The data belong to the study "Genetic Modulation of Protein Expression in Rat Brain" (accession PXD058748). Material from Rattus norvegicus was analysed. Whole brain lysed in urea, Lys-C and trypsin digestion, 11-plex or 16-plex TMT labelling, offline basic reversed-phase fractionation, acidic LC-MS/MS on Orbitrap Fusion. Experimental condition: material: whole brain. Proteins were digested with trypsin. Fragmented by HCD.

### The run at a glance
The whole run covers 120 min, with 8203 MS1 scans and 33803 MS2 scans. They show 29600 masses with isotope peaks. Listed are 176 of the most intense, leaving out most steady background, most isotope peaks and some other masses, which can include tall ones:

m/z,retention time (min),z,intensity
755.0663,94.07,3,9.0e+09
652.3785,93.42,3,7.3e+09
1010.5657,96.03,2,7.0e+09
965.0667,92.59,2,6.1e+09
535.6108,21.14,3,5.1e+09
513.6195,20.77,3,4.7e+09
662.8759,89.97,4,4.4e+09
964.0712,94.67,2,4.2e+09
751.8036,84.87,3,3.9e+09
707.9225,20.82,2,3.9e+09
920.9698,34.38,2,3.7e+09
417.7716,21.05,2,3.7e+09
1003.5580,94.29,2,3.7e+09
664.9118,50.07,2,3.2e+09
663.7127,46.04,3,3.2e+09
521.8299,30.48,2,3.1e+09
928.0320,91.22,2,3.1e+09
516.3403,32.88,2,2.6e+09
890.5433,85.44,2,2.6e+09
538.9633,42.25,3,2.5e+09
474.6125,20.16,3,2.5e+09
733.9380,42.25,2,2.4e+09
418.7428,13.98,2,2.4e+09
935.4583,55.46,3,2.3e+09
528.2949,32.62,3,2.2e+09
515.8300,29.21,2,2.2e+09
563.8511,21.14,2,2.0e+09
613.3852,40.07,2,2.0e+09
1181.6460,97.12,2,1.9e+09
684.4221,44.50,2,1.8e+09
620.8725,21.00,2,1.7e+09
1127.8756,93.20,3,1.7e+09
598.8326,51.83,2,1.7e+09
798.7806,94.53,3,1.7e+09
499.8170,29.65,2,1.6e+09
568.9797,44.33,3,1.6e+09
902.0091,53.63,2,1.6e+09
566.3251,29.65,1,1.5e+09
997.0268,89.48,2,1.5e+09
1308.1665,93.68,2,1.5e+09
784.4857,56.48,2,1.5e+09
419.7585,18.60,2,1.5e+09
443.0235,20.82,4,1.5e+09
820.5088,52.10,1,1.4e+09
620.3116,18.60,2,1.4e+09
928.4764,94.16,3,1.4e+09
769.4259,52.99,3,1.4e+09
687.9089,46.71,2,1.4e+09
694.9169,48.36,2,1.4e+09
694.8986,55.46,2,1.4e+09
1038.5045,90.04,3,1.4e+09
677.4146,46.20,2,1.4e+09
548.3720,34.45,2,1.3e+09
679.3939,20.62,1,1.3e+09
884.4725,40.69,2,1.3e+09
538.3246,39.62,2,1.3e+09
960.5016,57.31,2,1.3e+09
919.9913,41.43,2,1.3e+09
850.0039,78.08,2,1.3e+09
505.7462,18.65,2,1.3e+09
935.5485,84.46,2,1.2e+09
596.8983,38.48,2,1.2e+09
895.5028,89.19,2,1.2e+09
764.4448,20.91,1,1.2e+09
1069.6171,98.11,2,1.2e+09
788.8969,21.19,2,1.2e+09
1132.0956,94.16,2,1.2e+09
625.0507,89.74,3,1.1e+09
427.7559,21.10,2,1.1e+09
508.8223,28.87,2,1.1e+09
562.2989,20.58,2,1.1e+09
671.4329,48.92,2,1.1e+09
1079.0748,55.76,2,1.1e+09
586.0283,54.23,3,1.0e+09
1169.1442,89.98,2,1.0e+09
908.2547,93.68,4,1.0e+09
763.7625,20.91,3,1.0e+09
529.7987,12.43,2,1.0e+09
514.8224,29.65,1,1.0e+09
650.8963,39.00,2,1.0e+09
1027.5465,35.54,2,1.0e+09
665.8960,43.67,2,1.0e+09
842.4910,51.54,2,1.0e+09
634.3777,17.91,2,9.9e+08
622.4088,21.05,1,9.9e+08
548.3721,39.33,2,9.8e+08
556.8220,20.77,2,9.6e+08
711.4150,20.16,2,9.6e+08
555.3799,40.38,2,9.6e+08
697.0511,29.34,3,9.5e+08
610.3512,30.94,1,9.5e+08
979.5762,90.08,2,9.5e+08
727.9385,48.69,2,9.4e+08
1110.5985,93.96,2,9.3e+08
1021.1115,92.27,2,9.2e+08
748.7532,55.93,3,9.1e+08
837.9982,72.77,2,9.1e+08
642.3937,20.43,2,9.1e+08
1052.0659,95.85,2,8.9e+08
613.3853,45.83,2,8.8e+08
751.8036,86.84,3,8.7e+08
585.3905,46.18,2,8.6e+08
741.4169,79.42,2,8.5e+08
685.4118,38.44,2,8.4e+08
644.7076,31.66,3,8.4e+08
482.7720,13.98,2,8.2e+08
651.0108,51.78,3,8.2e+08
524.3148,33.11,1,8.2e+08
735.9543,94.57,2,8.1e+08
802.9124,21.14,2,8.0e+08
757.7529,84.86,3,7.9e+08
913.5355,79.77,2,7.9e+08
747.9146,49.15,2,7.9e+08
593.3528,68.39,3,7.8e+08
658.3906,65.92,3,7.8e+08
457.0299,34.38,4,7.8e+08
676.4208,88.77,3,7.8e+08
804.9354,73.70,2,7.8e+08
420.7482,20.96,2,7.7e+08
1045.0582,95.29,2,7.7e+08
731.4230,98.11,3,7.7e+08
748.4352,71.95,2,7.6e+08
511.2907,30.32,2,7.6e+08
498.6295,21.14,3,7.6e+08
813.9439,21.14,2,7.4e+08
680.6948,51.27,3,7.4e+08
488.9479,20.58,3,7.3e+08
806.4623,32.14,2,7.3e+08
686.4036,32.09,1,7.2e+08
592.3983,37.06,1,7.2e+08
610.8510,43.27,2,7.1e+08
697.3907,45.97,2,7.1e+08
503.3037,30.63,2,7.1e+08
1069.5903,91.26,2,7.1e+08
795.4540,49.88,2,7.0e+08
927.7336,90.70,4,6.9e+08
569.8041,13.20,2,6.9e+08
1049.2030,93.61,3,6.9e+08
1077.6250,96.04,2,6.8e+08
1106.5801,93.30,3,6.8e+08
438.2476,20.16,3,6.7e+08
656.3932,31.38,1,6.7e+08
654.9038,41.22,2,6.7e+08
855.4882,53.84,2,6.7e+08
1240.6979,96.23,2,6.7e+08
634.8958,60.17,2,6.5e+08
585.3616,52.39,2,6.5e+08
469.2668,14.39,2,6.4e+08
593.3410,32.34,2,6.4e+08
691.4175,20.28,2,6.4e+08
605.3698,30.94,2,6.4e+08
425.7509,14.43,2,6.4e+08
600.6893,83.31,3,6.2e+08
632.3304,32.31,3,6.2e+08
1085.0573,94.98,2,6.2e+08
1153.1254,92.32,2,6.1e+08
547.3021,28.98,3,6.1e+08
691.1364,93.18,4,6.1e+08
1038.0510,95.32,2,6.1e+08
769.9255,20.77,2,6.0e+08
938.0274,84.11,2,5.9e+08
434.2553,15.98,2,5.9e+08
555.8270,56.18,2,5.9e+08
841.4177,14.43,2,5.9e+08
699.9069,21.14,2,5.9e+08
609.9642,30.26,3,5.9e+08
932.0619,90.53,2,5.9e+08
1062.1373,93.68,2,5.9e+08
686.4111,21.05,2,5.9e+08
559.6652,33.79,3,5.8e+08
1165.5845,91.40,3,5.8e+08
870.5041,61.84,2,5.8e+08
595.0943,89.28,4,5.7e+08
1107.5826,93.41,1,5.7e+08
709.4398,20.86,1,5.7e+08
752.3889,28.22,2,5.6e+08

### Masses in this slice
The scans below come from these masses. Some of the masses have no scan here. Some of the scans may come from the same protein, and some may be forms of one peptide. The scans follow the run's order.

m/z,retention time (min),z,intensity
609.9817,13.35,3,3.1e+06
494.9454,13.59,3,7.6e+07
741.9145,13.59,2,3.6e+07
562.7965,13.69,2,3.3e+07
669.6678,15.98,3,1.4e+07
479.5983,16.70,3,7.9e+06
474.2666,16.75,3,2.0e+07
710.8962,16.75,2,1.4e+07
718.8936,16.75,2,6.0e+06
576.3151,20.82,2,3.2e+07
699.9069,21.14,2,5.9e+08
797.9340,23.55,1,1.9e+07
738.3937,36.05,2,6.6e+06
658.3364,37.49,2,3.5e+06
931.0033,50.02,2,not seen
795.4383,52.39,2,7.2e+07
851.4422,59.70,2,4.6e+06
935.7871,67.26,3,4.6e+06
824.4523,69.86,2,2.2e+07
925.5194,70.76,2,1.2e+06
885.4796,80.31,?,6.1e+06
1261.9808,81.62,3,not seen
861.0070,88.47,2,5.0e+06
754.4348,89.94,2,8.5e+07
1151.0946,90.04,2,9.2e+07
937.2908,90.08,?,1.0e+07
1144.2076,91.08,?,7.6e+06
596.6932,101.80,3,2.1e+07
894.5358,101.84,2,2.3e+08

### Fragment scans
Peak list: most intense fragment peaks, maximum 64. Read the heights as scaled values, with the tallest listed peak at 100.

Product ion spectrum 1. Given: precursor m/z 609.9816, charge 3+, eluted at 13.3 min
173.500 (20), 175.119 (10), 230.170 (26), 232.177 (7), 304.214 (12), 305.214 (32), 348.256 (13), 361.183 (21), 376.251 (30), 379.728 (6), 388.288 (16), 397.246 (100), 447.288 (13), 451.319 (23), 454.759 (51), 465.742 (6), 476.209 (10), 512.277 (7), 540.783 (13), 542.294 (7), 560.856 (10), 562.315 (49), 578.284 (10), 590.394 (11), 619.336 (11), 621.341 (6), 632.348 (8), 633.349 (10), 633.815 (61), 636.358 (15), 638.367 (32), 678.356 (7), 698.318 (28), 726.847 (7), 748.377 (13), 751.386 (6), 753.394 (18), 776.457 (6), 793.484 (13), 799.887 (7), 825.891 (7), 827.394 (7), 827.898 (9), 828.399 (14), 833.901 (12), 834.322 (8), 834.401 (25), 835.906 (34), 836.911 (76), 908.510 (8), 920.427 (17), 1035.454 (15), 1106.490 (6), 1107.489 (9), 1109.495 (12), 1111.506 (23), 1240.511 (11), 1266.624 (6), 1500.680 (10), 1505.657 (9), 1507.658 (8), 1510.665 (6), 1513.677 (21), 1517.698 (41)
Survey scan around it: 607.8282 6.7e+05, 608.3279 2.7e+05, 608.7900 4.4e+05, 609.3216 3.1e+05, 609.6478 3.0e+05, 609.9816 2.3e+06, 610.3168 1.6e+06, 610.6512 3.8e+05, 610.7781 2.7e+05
What it could be:
* (tmtpro)-AADGEGDDGERK(tmtpro) (0.99)
Peak labels:
y2^2 304.214
cleaved tag 305.214
a1 348.256
b1 376.251
y4^2 397.246
b2 447.288
y1 451.319
y5^2 454.759
y6^2 512.277
y7^2 540.783
b3 562.315
y2-17 590.394
b4 619.336
y9^2 633.815
y11^2 726.847
b5 748.377
y4-17 776.457
y4 793.484
y5 908.510
b7 920.427
b8 1035.454
y9 1266.624

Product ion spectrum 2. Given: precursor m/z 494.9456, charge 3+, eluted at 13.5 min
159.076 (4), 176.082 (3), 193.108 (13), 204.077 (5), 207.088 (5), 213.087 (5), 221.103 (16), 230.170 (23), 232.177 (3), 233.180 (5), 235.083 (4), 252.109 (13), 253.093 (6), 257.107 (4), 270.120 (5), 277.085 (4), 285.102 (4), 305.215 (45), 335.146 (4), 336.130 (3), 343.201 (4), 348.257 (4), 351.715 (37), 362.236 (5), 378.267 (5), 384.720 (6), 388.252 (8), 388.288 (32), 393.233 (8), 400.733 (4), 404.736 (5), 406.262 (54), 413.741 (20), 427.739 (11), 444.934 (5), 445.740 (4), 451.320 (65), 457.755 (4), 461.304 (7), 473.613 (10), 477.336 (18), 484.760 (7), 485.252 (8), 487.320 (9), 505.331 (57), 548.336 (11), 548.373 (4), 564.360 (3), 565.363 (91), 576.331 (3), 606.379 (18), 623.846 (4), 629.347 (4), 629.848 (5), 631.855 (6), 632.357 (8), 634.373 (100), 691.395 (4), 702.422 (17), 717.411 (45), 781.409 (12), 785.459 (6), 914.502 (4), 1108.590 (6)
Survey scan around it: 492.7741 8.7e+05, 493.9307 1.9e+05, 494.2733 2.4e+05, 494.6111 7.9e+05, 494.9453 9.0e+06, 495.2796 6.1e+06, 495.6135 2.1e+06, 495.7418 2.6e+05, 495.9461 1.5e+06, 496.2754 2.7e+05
What it could be:
* (tmtpro)-TVEM(ox)HNK(tmtpro) (0.99)
Peak labels:
internal HN 252.109
internal M(ox)H-28 257.107
internal EM(ox) 277.085
internal M(ox)H 285.102
cleaved tag 305.215
y3-17^2 343.201
y3^2 351.715
a1 378.267
b1 406.262
y1 451.320
prec-64^3 473.613
a2 477.336
b2-18 487.320
b2 505.331
y2-17 548.336
y2 565.363
a3 606.379
b3 634.373
y3 702.422
b4-64 717.411
b4 781.409
y4-64 785.459
y5-64 914.502

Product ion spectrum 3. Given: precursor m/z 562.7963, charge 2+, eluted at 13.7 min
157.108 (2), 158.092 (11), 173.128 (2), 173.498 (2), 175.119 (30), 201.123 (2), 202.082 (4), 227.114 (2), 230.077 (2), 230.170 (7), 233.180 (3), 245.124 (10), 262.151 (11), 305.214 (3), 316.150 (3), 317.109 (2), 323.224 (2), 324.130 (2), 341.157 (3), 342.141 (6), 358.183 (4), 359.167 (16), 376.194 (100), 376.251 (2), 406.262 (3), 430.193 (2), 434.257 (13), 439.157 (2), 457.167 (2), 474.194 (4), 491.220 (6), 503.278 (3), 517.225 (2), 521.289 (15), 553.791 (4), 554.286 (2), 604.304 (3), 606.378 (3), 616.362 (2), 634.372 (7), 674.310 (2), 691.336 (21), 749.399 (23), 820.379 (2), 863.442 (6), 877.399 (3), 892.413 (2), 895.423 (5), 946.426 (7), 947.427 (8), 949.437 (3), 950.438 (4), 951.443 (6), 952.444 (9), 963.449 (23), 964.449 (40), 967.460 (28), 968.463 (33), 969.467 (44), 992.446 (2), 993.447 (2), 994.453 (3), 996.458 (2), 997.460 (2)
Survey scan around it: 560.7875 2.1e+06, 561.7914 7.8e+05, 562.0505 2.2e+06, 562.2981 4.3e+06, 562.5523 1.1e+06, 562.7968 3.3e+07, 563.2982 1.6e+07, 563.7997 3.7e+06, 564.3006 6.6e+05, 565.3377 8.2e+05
What it could be:
* (tmtpro)-ESLDNSR (0.99)
Peak labels:
y1-18 157.108
y1-17 158.092
internal SL-28 173.128
y1 175.119
internal SL 201.123
internal NS 202.082
internal DN 230.077
y2-17 245.124
y2 262.151
cleaved tag 305.214
internal SLD 316.150
internal DNS 317.109
y3-18 358.183
y3-17 359.167
y3 376.194
a1 406.262
internal SLDN 430.193
b1 434.257
y4-17 474.194
y4 491.220
b2-18 503.278
b2 521.289
prec-18^2 553.791
prec-17^2 554.286
y5 604.304
a3 606.378
b3-18 616.362
b3 634.372
y6-17 674.310
y6 691.336
b4 749.399
b5 863.442

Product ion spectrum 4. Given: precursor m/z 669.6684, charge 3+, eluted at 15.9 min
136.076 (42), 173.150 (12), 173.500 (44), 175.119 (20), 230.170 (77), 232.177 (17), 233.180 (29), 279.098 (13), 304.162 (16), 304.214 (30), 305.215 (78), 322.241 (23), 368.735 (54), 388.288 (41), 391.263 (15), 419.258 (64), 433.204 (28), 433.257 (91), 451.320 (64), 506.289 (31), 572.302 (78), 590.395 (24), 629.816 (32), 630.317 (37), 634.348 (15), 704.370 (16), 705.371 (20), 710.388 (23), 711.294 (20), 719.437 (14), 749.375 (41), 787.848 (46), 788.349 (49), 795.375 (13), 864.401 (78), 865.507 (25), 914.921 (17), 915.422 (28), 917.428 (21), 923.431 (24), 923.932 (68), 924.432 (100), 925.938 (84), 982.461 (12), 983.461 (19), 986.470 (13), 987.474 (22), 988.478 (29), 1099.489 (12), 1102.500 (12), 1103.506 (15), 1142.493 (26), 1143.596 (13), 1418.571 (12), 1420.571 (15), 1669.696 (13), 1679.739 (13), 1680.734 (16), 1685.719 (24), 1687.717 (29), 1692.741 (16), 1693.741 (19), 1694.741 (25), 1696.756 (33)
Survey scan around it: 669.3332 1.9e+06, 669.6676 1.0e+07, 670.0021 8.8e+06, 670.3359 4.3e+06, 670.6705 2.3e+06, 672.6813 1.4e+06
What it could be:
* (tmtpro)-NSQDDYDEERK(tmtpro) (0.99)
Peak labels:
Y immonium 136.076
y2^2 304.214
cleaved tag 305.215
y3^2 368.735
a1 391.263
b1 419.258
y4^2 433.257
y1 451.320
b2 506.289
y6^2 572.302
y2-17 590.395
y7^2 629.816
y7^2 13C 630.317
b3 634.348
y3-17 719.437
b4 749.375
b5 864.401
y4 865.507
b7 1142.493
y6 1143.596

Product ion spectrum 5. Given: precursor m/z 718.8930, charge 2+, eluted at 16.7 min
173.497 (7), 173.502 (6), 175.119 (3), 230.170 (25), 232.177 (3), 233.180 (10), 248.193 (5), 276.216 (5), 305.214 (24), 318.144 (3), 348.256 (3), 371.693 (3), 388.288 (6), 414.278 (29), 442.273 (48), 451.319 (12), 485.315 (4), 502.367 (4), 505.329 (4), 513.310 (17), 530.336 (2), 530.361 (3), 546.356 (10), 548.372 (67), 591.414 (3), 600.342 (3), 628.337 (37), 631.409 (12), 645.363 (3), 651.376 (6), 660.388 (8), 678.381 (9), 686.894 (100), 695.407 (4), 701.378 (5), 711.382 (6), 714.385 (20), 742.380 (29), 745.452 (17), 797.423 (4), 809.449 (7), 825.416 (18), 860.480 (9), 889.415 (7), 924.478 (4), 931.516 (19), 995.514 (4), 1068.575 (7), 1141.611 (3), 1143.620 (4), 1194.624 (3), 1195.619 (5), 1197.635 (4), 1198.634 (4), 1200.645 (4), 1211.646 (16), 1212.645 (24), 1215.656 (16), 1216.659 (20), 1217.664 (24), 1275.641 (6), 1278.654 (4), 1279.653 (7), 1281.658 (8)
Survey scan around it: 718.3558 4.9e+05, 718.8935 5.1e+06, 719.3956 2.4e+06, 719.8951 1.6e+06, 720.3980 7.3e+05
What it could be:
* (tmtpro)-HADNM(ox)PK(tmtpro) (0.99)
Peak labels:
cleaved tag 305.214
b4^2 371.693
a1 414.278
b1 442.273
y1 451.319
a2 485.315
b2 513.310
y2-18 530.361
y2 548.372
a3 600.342
b3 628.337
y3-64 631.409
y3-17 678.381
prec-64^2 686.894
y3 695.407
a4 714.385
b4 742.380
y4-64 745.452
y4 809.449
b5-64 825.416
y5-64 860.480
b5 889.415
y5 924.478
y6-64 931.516
y6 995.514

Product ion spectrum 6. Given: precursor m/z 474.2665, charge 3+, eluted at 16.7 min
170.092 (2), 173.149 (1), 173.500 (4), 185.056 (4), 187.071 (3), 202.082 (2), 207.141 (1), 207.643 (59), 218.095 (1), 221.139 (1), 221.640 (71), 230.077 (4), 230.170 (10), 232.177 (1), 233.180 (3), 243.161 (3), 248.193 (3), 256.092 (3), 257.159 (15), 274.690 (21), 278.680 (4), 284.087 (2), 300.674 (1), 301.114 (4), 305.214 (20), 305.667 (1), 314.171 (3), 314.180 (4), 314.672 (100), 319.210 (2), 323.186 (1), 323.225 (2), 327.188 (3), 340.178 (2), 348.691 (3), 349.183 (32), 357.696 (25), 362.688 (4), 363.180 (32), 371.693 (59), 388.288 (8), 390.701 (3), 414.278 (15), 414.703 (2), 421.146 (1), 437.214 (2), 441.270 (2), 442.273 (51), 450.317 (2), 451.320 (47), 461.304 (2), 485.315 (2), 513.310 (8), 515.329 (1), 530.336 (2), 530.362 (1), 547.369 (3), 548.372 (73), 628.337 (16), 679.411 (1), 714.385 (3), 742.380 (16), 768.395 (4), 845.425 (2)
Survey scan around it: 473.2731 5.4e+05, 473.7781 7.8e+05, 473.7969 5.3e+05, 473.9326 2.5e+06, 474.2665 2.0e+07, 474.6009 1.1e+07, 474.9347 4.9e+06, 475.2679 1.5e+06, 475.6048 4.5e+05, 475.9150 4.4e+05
Relative to scan 5, this peptide measures about 15.99 Da lighter. Shared peaks include that scan's b1, b2, b3, b4, b4^2, y1 and y2. Moved by the same mass: scan 5's y3 to 679.411.
What it could be:
* (tmtpro)-HADNMPK(tmtpro) (0.99)
Peak labels:
internal AD 187.071
internal DN-28 202.082
b1^2 221.640
internal DN 230.077
b2^2 257.159
y2^2 274.690
internal ADN 301.114
cleaved tag 305.214
b3-18^2 305.667
b3^2 314.672
b4-18^2 362.688
b4-17^2 363.180
b4^2 371.693
a1 414.278
b5^2 437.214
b1 442.273
y1 451.320
a2 485.315
b2 513.310
y2-18 530.362
y2 548.372
b3 628.337
y3 679.411
a4 714.385
b4 742.380

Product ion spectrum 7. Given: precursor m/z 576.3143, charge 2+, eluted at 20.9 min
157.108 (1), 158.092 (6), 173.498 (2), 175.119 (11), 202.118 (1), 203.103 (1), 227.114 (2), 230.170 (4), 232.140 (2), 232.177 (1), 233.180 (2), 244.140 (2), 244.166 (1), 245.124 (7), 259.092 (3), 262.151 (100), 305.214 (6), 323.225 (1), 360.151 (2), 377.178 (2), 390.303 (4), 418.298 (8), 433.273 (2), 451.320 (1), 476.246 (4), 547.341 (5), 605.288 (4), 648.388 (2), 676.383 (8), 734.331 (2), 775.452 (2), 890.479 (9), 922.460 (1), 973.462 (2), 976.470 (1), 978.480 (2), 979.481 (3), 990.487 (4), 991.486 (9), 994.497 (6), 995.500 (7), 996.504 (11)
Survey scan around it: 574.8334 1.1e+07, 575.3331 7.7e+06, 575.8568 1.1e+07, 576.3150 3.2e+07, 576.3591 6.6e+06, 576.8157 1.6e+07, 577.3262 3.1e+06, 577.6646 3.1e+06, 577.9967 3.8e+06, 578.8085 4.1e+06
What it could be:
* (tmtpro)-IEEVDSR (0.99)
Peak labels:
y1-18 157.108
y1-17 158.092
y1 175.119
y2-18 244.140
y2-17 245.124
internal EE 259.092
y2 262.151
cleaved tag 305.214
y3-17 360.151
y3 377.178
a1 390.303
b1 418.298
y4 476.246
b2 547.341
y5 605.288
a3 648.388
b3 676.383
y6 734.331
b4 775.452
b5 890.479

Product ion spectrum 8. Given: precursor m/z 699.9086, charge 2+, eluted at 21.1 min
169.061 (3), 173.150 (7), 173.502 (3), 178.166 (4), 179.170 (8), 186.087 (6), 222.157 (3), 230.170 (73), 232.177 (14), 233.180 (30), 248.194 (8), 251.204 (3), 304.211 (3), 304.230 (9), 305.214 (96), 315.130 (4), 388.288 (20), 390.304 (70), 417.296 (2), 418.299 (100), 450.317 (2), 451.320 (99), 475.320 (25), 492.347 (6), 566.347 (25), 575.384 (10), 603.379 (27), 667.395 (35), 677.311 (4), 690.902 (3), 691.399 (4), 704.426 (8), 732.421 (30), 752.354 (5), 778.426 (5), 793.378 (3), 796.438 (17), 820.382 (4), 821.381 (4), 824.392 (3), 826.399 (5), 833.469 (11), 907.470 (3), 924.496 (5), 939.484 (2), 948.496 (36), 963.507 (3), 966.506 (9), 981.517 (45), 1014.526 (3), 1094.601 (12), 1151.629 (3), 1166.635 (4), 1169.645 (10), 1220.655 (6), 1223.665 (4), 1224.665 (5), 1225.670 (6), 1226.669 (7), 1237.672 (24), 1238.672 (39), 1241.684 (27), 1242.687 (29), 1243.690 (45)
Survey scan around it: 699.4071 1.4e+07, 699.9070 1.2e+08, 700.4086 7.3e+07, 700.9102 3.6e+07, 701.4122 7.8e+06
What it could be:
* (tmtpro)-IGQETDK(tmtpro) (0.70)
* (tmtpro)-LGQETDK(tmtpro) (0.30)
The sequence fits with Ile and with Leu.
Peak labels for the first candidate:
internal GQ 186.087
cleaved tag 305.214
internal GQE 315.130
a1 390.304
b1 418.299
y1 451.320
b2 475.320
y2 566.347
a3 575.384
b3 603.379
y3 667.395
prec-18^2 690.902
prec-17^2 691.399
a4 704.426
b4 732.421
y4-18 778.426
y4 796.438
b5 833.469
y5-17 907.470
y5 924.496
b6 948.496
y6-18 963.507
y6 981.517

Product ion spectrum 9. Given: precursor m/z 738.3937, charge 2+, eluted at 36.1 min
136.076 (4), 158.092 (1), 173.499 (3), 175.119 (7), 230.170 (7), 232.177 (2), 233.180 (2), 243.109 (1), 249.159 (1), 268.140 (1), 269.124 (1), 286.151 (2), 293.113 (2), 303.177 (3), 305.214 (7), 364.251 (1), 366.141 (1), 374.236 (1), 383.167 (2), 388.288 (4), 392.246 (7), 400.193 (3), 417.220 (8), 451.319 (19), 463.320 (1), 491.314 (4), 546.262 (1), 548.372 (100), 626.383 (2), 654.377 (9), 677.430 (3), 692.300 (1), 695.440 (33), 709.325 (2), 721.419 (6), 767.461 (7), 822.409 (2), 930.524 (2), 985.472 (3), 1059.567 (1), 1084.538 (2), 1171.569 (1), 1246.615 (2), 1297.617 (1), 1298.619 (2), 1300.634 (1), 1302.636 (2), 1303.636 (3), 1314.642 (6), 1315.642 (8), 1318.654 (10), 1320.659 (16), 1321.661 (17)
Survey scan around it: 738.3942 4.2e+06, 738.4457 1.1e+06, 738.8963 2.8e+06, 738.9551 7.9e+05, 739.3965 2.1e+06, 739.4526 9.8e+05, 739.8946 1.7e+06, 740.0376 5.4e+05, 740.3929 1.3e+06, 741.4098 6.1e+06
What it could be:
* (tmtpro)-SVYIYENQR (0.99)
Peak labels:
Y immonium 136.076
y1-17 158.092
y1 175.119
y2-17 286.151
y2 303.177
cleaved tag 305.214
a1 364.251
b1 392.246
y3-17 400.193
y3 417.220
a2 463.320
b2 491.314
y4 546.262
a3 626.383
b3 654.377
y5-17 692.300
y5 709.325
b4 767.461
y6 822.409
b5 930.524
y7 985.472
b6 1059.567
y8 1084.538

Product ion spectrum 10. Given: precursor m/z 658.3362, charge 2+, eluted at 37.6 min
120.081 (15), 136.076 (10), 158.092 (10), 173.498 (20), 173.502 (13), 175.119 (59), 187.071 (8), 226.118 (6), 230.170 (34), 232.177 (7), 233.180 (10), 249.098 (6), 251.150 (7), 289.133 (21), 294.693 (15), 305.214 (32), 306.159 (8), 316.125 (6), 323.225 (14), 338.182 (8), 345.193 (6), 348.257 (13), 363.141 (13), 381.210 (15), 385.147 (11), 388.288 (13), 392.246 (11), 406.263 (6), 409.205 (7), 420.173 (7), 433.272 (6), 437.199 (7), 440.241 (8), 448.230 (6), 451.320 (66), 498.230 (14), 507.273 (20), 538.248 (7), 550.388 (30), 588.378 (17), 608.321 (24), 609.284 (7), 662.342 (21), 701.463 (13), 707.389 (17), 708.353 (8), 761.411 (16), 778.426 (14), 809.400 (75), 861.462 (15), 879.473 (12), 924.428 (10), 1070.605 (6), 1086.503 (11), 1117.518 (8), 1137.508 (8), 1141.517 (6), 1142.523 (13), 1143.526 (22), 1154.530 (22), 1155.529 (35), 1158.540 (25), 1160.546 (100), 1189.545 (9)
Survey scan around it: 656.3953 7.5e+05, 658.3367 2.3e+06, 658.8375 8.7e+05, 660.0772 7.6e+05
What it could be:
* (tmtpro)-SDTVATMMR (0.99)
Peak labels:
y1-17 158.092
y1 175.119
y2-17 289.133
cleaved tag 305.214
y2 306.159
b1 392.246
y3-17 420.173
y3 437.199
b2 507.273
y4 538.248
b3 608.321
y5 609.284
b4 707.389
y6 708.353
b5 778.426
y7 809.400
b6-18 861.462
b6 879.473
y8 924.428

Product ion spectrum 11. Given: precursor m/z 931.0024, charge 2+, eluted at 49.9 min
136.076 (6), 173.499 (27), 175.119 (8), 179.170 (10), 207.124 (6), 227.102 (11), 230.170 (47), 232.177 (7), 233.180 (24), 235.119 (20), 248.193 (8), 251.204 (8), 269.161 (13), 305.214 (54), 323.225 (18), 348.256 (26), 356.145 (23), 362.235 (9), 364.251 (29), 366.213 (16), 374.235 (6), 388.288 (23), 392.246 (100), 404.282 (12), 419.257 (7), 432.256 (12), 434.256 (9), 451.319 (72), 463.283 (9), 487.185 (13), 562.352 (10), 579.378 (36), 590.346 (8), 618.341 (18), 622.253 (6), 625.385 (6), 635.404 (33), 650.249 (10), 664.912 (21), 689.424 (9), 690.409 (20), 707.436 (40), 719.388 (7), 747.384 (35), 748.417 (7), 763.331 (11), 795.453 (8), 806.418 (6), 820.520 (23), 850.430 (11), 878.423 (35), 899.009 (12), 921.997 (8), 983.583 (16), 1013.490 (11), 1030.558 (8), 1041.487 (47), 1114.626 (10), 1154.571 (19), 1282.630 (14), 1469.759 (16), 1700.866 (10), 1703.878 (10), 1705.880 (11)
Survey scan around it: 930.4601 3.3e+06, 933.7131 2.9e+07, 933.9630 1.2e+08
What it could be:
* (tmtpro)-SPEEMYIQQK(tmtpro) (0.99)
Peak labels:
Y immonium 136.076
internal PE 227.102
cleaved tag 305.214
internal PEE 356.145
a1 364.251
b1 392.246
y1 451.319
internal PEEM 487.185
y2-17 562.352
y2 579.378
a3 590.346
b3 618.341
internal PEEMY 650.249
y3-18 689.424
y3-17 690.409
y3 707.436
a4 719.388
b4 747.384
internal PEEMYI 763.331
y4 820.520
a5 850.430
b5 878.423
prec-18^2 921.997
y5 983.583
a6 1013.490
b6 1041.487
y6 1114.626
b7 1154.571
b8 1282.630
y9 1469.759

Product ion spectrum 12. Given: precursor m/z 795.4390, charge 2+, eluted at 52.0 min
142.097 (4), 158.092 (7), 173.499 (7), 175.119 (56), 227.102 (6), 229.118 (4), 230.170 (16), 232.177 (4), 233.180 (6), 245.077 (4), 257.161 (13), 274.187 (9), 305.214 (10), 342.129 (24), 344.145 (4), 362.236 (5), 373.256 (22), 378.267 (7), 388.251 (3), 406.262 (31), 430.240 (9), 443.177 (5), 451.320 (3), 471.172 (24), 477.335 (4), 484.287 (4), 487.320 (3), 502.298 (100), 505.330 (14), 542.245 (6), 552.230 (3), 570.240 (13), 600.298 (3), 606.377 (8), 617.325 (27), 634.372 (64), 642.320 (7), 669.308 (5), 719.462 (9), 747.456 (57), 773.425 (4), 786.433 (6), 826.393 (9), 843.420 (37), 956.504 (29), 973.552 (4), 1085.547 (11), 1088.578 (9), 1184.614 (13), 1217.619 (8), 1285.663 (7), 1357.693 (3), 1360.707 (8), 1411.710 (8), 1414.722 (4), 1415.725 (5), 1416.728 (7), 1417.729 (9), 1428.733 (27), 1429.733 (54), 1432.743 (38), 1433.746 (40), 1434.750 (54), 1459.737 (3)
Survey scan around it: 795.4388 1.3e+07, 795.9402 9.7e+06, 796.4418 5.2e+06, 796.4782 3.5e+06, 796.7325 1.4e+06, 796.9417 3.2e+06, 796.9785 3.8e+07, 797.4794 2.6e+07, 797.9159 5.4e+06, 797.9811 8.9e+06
What it could be:
* (tmtpro)-TVEIPEDEVVR (0.99)
Peak labels:
y1-17 158.092
y1 175.119
internal PE 227.102
internal VE 229.118
internal ED 245.077
y2-17 257.161
y2 274.187
cleaved tag 305.214
internal PED 342.129
internal DEV 344.145
y3 373.256
a1 378.267
b1 406.262
internal PEDE 471.172
a2 477.335
y4-18 484.287
b2-18 487.320
y4 502.298
b2 505.330
internal PEDEV 570.240
y5-17 600.298
a3 606.377
y5 617.325
b3 634.372
internal PEDEVV 669.308
a4 719.462
b4 747.456
prec-18^2 786.433
y7-17 826.393
y7 843.420
y8 956.504
b6 973.552
y9 1085.547
b7 1088.578
y10 1184.614
b8 1217.619

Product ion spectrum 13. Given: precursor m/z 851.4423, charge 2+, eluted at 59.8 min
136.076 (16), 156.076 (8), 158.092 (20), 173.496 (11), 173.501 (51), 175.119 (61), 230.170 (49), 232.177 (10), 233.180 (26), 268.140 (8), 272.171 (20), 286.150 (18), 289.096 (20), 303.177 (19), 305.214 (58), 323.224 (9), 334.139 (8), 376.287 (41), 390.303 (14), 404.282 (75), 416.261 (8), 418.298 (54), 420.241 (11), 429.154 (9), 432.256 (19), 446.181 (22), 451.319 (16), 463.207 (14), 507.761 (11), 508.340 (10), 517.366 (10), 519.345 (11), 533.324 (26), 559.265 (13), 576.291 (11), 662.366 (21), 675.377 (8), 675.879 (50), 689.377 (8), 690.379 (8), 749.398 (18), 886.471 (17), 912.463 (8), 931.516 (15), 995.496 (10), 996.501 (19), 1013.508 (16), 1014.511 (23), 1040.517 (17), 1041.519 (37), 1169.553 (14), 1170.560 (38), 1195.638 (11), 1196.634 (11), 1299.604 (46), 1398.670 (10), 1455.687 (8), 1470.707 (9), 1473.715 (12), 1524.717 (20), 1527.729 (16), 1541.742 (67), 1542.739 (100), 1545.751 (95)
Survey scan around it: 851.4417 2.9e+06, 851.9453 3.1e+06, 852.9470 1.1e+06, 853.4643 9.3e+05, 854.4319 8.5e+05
What it could be:
* (tmtpro)-VEESYTLLC(cam)QR (0.99)
Peak labels:
Y immonium 136.076
y1-17 158.092
y1 175.119
y2-17 286.150
y2 303.177
cleaved tag 305.214
a1 376.287
b1 404.282
y3-17 446.181
y3 463.207
b2 533.324
y4-17 559.265
y4 576.291
b3 662.366
y5 689.377
b4 749.398
b5 912.463
b6-18 995.496
b6 1013.508
y8 1040.517
y9 1169.553

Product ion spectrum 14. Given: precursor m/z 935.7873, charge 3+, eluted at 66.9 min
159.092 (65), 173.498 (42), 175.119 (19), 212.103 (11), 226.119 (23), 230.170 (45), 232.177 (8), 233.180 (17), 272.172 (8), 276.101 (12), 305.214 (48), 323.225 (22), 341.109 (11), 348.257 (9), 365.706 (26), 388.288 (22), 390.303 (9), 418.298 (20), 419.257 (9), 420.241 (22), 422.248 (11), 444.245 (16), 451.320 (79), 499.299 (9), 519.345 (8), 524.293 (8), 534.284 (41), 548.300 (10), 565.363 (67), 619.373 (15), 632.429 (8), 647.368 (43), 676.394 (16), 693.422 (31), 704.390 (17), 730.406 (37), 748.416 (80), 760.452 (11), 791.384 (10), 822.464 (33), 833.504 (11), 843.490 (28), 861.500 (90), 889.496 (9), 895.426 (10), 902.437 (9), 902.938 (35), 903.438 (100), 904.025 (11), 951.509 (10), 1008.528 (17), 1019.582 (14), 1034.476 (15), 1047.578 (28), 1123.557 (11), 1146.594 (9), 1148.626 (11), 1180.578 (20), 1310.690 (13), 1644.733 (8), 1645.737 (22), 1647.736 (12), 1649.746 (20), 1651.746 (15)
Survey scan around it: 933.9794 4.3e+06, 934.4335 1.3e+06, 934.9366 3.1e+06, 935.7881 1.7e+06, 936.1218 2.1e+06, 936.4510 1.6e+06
What it could be:
* (tmtpro)-DNLTLWTSDM(ox)QGDGEEQNK(tmtpro) (0.99)
Peak labels:
W immonium 159.092
internal M(ox)Q 276.101
cleaved tag 305.214
b1 420.241
y1 451.320
b2 534.284
y2 565.363
a3 619.373
b3 647.368
y3-17 676.394
y3 693.422
b4-18 730.406
b4 748.416
y4 822.464
a5 833.504
b5-18 843.490
b5 861.500
y5 951.509
y6 1008.528
a6 1019.582
b6 1047.578
y7 1123.557
b7 1148.626
y8 1180.578

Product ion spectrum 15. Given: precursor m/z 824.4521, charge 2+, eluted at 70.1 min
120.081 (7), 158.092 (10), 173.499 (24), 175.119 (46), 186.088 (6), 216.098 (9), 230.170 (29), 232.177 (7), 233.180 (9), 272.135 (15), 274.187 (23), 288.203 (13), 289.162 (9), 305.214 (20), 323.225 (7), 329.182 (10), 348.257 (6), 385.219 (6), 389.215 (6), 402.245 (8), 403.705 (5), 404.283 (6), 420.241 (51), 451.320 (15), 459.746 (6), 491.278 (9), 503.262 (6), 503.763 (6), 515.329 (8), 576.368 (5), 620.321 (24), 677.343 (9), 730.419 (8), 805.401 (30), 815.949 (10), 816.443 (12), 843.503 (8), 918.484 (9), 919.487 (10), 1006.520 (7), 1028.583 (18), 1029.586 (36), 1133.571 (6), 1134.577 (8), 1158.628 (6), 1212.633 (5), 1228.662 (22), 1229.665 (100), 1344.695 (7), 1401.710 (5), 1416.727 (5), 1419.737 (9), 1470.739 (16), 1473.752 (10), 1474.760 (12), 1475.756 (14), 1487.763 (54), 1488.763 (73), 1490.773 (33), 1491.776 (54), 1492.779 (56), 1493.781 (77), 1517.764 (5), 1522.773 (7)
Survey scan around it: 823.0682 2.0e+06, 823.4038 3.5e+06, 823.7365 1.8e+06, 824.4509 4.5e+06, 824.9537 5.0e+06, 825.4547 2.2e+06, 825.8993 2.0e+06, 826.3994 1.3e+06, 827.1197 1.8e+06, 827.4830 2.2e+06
What it could be:
* (tmtpro)-DAEGQISQLLNR (0.99)
Peak labels:
y1-17 158.092
y1 175.119
y2-17 272.135
y2 289.162
cleaved tag 305.214
internal QIS 329.182
y3-17 385.219
y3 402.245
b1 420.241
b2 491.278
y4 515.329
b3 620.321
b4 677.343
y6 730.419
b5 805.401
y7 843.503
b6 918.484
b6 13C 919.487
y9 1028.583
b8 1133.571
b8 13C 1134.577
y11 1228.662

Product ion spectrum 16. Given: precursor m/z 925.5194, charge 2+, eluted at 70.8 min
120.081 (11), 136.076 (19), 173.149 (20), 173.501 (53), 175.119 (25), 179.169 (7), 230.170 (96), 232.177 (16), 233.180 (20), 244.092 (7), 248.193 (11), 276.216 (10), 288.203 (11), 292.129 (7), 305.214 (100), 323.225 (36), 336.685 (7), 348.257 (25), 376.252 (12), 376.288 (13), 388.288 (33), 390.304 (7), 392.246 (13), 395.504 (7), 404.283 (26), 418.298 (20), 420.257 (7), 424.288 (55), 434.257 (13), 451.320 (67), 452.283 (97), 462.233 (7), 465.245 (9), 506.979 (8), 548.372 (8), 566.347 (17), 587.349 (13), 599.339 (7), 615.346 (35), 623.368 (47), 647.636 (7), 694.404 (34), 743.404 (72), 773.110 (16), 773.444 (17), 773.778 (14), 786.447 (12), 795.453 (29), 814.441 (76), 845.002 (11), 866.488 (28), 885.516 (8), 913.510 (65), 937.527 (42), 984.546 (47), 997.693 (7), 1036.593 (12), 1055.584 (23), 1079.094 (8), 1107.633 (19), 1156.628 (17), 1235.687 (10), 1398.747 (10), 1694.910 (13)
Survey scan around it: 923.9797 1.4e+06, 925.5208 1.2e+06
What it could be:
* (tmtpro)-FYQAVAATAGK(tmtpro)D (0.99)
Peak labels:
F immonium 120.081
Y immonium 136.076
internal YQ 292.129
cleaved tag 305.214
a1 424.288
b1 452.283
internal YQAV 462.233
y2 566.347
a2 587.349
b2 615.346
y3 623.368
y4 694.404
b3 743.404
a4 786.447
y5 795.453
b4 814.441
y6 866.488
a5 885.516
b5 913.510
y7 937.527
b6 984.546
y8 1036.593
b7 1055.584
y9 1107.633
b8 1156.628
y10 1235.687
y11 1398.747

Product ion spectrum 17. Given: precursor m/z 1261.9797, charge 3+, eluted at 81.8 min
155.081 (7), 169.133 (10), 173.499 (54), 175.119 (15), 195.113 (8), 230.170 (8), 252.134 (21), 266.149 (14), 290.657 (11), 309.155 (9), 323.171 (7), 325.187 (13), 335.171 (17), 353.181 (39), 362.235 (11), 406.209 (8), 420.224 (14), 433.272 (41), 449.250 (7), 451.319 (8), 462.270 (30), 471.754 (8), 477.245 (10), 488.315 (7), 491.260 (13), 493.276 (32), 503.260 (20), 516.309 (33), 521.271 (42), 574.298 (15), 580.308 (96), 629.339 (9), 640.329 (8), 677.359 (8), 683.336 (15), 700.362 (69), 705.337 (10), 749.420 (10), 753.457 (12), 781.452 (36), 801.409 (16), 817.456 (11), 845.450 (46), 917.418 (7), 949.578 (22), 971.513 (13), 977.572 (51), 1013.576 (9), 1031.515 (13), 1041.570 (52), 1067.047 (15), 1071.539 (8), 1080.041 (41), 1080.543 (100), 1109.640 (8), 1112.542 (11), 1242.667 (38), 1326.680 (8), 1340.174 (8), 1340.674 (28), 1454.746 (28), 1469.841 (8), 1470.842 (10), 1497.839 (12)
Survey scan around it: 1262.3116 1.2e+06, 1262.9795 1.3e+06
What it could be:
* (tmtpro)-GAM(ox)PPAPVPPGTPAPPGPAAMM(ox)PDGTLGLTPPTTER (0.45)
* (tmtpro)-GAM(ox)PPAPVPPGTPAPPGPAAM(ox)MPDGTLGLTPPTTER (0.40)
The site of the modification is ambiguous.
Peak labels for the first candidate:
y1 175.119
internal PPG 252.134
internal PPA 266.149
internal APPG 323.171
internal PPGT 353.181
b1 362.235
internal PAPPG 420.224
b2 433.272
internal PPAPV 462.270
internal PPGPAA 491.260
b3-64 516.309
internal PPGTPA 521.271
b3 580.308
b4 677.359
y6-17 683.336
y6 700.362
b6-64 781.452
y7 801.409
a6 817.456
b6 845.450
y9 971.513
b8-64 977.572
a8 1013.576
b8 1041.570
y12 1242.667
y13-17 1340.674
y14 1454.746
b14-64 1497.839

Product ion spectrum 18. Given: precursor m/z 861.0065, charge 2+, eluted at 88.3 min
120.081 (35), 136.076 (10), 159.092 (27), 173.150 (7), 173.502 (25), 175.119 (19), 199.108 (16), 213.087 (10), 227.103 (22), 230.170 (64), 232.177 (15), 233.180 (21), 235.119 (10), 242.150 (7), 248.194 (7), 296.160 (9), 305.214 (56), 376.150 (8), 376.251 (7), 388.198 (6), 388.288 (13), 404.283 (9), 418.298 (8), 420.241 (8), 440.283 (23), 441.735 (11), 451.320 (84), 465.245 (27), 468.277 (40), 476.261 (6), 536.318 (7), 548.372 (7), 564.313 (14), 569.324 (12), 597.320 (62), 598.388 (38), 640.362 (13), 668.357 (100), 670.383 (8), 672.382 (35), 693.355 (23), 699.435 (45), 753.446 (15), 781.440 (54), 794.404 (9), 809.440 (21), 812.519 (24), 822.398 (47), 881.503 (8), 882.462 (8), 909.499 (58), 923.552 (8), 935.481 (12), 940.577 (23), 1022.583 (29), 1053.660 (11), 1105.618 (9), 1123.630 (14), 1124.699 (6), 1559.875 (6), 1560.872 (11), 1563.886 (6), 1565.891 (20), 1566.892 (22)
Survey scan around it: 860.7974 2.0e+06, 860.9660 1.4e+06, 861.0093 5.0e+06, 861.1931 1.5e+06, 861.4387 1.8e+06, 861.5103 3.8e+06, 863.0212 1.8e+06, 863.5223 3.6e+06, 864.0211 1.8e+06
What it could be:
* (tmtpro)-YEAIQLTFK(tmtpro) (0.99)
Peak labels:
F immonium 120.081
Y immonium 136.076
internal IQ 242.150
cleaved tag 305.214
a1 440.283
y1 451.320
b1 468.277
a2 569.324
b2 597.320
y2 598.388
a3 640.362
b3 668.357
y3 699.435
a4 753.446
b4 781.440
y4 812.519
a5 881.503
b5 909.499
y5-17 923.552
y5 940.577
b6 1022.583
y6 1053.660
b7-18 1105.618
b7 1123.630
y7 1124.699

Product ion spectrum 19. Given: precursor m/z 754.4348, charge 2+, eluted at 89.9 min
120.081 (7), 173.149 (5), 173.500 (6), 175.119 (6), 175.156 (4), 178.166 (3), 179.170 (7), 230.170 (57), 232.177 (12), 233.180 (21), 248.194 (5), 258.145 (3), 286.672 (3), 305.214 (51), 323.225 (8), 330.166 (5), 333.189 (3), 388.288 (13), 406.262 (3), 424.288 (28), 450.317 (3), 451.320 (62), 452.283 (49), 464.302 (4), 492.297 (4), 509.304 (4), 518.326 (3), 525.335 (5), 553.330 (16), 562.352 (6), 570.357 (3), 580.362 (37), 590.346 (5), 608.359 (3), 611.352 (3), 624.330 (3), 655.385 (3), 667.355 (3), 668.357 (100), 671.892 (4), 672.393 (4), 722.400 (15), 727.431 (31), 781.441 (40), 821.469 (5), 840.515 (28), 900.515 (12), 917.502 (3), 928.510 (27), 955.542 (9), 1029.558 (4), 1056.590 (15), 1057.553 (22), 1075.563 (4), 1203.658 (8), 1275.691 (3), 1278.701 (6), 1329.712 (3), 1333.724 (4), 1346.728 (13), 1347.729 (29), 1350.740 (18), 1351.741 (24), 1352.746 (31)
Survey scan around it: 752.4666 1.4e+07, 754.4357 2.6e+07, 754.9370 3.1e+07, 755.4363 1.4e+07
What it could be:
* (tmtpro)-FTDLFEK(tmtpro) (0.99)
Peak labels:
F immonium 120.081
cleaved tag 305.214
internal TDL 330.166
a1 424.288
y1 451.320
b1 452.283
a2 525.335
b2 553.330
y2-18 562.352
y2 580.362
b3 668.357
y3 727.431
b4 781.441
y4 840.515
a5 900.515
b5 928.510
y5 955.542
a6 1029.558
y6 1056.590
b6 1057.553

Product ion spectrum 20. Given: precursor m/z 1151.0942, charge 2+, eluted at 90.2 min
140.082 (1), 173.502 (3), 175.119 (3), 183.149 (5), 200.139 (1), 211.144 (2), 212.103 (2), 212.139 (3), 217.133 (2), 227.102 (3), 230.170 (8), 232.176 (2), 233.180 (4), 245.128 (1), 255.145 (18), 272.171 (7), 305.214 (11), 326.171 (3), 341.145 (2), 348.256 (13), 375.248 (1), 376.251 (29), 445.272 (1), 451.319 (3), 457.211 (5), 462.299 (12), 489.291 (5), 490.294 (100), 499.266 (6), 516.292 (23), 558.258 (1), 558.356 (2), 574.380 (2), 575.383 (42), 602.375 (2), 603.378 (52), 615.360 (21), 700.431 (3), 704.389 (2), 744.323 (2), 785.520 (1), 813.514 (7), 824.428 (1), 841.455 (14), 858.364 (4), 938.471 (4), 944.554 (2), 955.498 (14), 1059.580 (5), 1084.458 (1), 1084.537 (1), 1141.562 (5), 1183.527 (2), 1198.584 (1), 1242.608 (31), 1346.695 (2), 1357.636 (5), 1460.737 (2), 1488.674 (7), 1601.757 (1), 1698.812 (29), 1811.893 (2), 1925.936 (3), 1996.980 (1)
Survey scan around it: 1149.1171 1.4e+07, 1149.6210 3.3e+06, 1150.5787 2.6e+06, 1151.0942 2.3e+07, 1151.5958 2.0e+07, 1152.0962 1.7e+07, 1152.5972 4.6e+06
What it could be:
* (tmtpro)-ANIPIMDTGENPEVPFPR (0.99)
Peak labels:
y1 175.119
internal IP-28 183.149
internal IP 211.144
internal NP 212.103
internal PF-28 217.133
internal PE 227.102
internal PF 245.128
y2-17 255.145
y2 272.171
cleaved tag 305.214
internal PEV 326.171
internal ENP 341.145
a1 348.256
b1 376.251
internal PIMD 457.211
a2 462.299
b2 490.294
y4-17 499.266
y4 516.292
internal PIMDT 558.258
a3 575.383
b3 603.378
y5 615.360
b4 700.431
a5 785.520
b5 813.514
y7-17 824.428
y7 841.455
y8-17 938.471
b6 944.554
y8 955.498
b7 1059.580
y9 1084.537
y10 1141.562
y11 1242.608
b10 1346.695
y12 1357.636
b11 1460.737
y13 1488.674
y14 1601.757
y15 1698.812
y16 1811.893
y17 1925.936

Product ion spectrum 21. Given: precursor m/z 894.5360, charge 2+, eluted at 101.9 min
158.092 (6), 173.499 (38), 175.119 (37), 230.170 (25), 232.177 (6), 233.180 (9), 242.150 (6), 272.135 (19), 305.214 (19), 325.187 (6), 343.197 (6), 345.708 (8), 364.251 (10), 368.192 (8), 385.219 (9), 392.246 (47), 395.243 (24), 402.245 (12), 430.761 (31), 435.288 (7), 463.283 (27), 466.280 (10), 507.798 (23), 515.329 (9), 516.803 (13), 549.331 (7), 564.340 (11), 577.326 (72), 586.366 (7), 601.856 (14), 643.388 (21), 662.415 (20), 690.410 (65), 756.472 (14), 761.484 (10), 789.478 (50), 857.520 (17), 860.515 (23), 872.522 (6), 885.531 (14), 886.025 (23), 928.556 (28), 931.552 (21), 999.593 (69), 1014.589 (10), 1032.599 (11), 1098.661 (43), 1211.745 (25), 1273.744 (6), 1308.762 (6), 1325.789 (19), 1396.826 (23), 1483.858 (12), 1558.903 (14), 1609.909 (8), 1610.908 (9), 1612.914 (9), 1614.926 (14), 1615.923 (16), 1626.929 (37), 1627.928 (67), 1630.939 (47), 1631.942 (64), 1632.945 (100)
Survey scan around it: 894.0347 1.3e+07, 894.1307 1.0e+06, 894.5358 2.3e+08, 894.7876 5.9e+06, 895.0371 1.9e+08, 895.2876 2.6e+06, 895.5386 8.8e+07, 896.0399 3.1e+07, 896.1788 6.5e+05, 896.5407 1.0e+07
What it could be:
* (tmtpro)-SANLVAATLGAILNR (0.99)
Peak labels:
y1-17 158.092
y1 175.119
internal VAA 242.150
y2-17 272.135
cleaved tag 305.214
internal VAAT 343.197
a1 364.251
y3-17 385.219
b1 392.246
y3 402.245
a2 435.288
b2 463.283
y4 515.329
a3 549.331
b3 577.326
y5 586.366
y6 643.388
a4 662.415
b4 690.410
y7 756.472
a5 761.484
b5 789.478
y8 857.520
b6 860.515
prec-18^2 885.531
prec-17^2 886.025
y9 928.556
b7 931.552
y10 999.593
b8-18 1014.589
b8 1032.599
y11 1098.661
y12 1211.745
b11 1273.744
y13-17 1308.762
y13 1325.789
y14 1396.826

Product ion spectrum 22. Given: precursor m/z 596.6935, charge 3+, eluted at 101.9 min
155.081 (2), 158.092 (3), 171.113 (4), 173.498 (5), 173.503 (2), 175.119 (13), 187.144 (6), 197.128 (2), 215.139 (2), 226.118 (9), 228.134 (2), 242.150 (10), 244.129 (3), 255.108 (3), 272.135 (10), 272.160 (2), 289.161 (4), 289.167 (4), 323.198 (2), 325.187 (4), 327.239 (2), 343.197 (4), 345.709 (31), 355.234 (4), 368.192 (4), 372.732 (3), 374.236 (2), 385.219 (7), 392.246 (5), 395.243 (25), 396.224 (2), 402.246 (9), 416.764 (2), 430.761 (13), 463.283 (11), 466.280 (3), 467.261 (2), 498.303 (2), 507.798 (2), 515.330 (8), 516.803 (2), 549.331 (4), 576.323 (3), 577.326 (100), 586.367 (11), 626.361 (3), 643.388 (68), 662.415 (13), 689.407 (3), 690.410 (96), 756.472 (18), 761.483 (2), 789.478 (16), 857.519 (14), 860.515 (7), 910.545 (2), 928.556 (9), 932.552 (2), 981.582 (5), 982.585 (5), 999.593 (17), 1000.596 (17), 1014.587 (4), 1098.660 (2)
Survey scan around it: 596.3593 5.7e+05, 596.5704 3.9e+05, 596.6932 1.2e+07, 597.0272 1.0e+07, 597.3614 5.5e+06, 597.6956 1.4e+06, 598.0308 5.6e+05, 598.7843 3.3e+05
Same neutral mass as scan 21, at another charge and at about the same time. Recurring here: that scan's y4, y5, y6, y7, y8, y9, y10 and y11.
What it could be:
* (tmtpro)-SANLVAATLGAILNR (0.99)
Peak labels:
y1-17 158.092
internal VA 171.113
y1 175.119
internal TL-28 187.144
internal TL-18 197.128
internal TL 215.139
internal AAT-18 226.118
internal NL 228.134
internal VAA 242.150
internal AAT 244.129
y2-17 272.135
internal TLG 272.160
y2 289.161
internal VAAT 343.197
internal LVAA 355.234
y3-17 385.219
b1 392.246
y3 402.246
b2 463.283
y14^3 466.280
y4-17 498.303
y4 515.330
a3 549.331
b3 577.326
y5 586.367
y6-17 626.361
y6 643.388
a4 662.415
b4 690.410
y7 756.472
a5 761.483
b5 789.478
y8 857.519
b6 860.515
y9-18 910.545
y9 928.556
y10-18 981.582
y10-18 13C 982.585
y10 999.593
y10 13C 1000.596
b8-18 1014.587
y11 1098.660

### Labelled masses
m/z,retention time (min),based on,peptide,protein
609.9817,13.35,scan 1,(tmtpro)-AADGEGDDGERK(tmtpro),Cacna1a
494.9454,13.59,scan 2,(tmtpro)-TVEM(ox)HNK(tmtpro),Hk1
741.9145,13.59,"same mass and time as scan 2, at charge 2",(tmtpro)-TVEM(ox)HNK(tmtpro),Hk1
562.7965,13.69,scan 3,(tmtpro)-ESLDNSR,Tecpr1
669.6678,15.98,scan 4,(tmtpro)-NSQDDYDEERK(tmtpro),Signal recognition particle subunit SRP72 (A6JCW4)
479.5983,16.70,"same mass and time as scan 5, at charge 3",(tmtpro)-HADNM(ox)PK(tmtpro),Nckap1
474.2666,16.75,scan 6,(tmtpro)-HADNMPK(tmtpro),Nckap1
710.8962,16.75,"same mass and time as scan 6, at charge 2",(tmtpro)-HADNMPK(tmtpro),Nckap1
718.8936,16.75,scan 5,(tmtpro)-HADNM(ox)PK(tmtpro),Nckap1
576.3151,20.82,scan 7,(tmtpro)-IEEVDSR,Shank2 (or a close relative)
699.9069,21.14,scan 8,(tmtpro)-IGQETDK(tmtpro) (I or L uncertain),Nckap1
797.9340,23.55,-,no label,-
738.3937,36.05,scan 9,(tmtpro)-SVYIYENQR,Tecpr1
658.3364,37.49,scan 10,(tmtpro)-SDTVATMMR,Shank2
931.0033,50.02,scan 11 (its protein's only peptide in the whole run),(tmtpro)-SPEEMYIQQK(tmtpro),Ctnnbip1 (rests on one peptide)
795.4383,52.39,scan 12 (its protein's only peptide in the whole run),(tmtpro)-TVEIPEDEVVR,Mtdh (rests on one peptide)
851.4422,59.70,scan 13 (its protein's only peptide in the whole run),(tmtpro)-VEESYTLLC(cam)QR,Arhgef12 (rests on one peptide)
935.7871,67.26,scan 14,(tmtpro)-DNLTLWTSDM(ox)QGDGEEQNK(tmtpro),Ywhae
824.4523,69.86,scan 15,(tmtpro)-DAEGQISQLLNR,Fam81a
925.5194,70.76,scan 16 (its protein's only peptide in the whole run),(tmtpro)-FYQAVAATAGK(tmtpro)D,C15h14orf119 (rests on one peptide)
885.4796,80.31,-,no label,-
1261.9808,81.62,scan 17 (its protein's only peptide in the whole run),(tmtpro)-GAM(ox)PPAPVPPGTPAPPGPAAMM(ox)PDGTLGLTPPTTER (site uncertain),Nono (rests on one peptide)
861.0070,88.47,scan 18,(tmtpro)-YEAIQLTFK(tmtpro),Smc3
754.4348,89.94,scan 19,(tmtpro)-FTDLFEK(tmtpro),Pdcd6ip
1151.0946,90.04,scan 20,(tmtpro)-ANIPIMDTGENPEVPFPR,Atp6v0a1
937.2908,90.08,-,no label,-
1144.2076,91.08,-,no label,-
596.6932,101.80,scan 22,(tmtpro)-SANLVAATLGAILNR,Hk1
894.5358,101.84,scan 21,(tmtpro)-SANLVAATLGAILNR,Hk1

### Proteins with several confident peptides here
- Scans 2, 21 and 22: 2 peptides of Hexokinase-1 (Hk1, P05708). These scans cover residues 382-396 and 552-558 of its 918 residues.
- Scans 3 and 9: 2 peptides of Tectonin beta-propeller repeat-containing protein 1 (Tecpr1, Q3ZBA0). These scans cover residues 433-439 and 825-833 of its 1166 residues.
- Scans 5, 6 and 8: 2 peptides of Nck-associated protein 1 (Nckap1, P55161). These scans cover residues 388-394 and 1069-1075 of its 1128 residues.
- Scans 7 and 10: 2 peptides of SH3 and multiple ankyrin repeat domains protein 2 (Shank2, Q9QX74). These scans cover residues 564-572 and 1116-1122 of its 1474 residues. 1 of the peptides could also come from a close relative.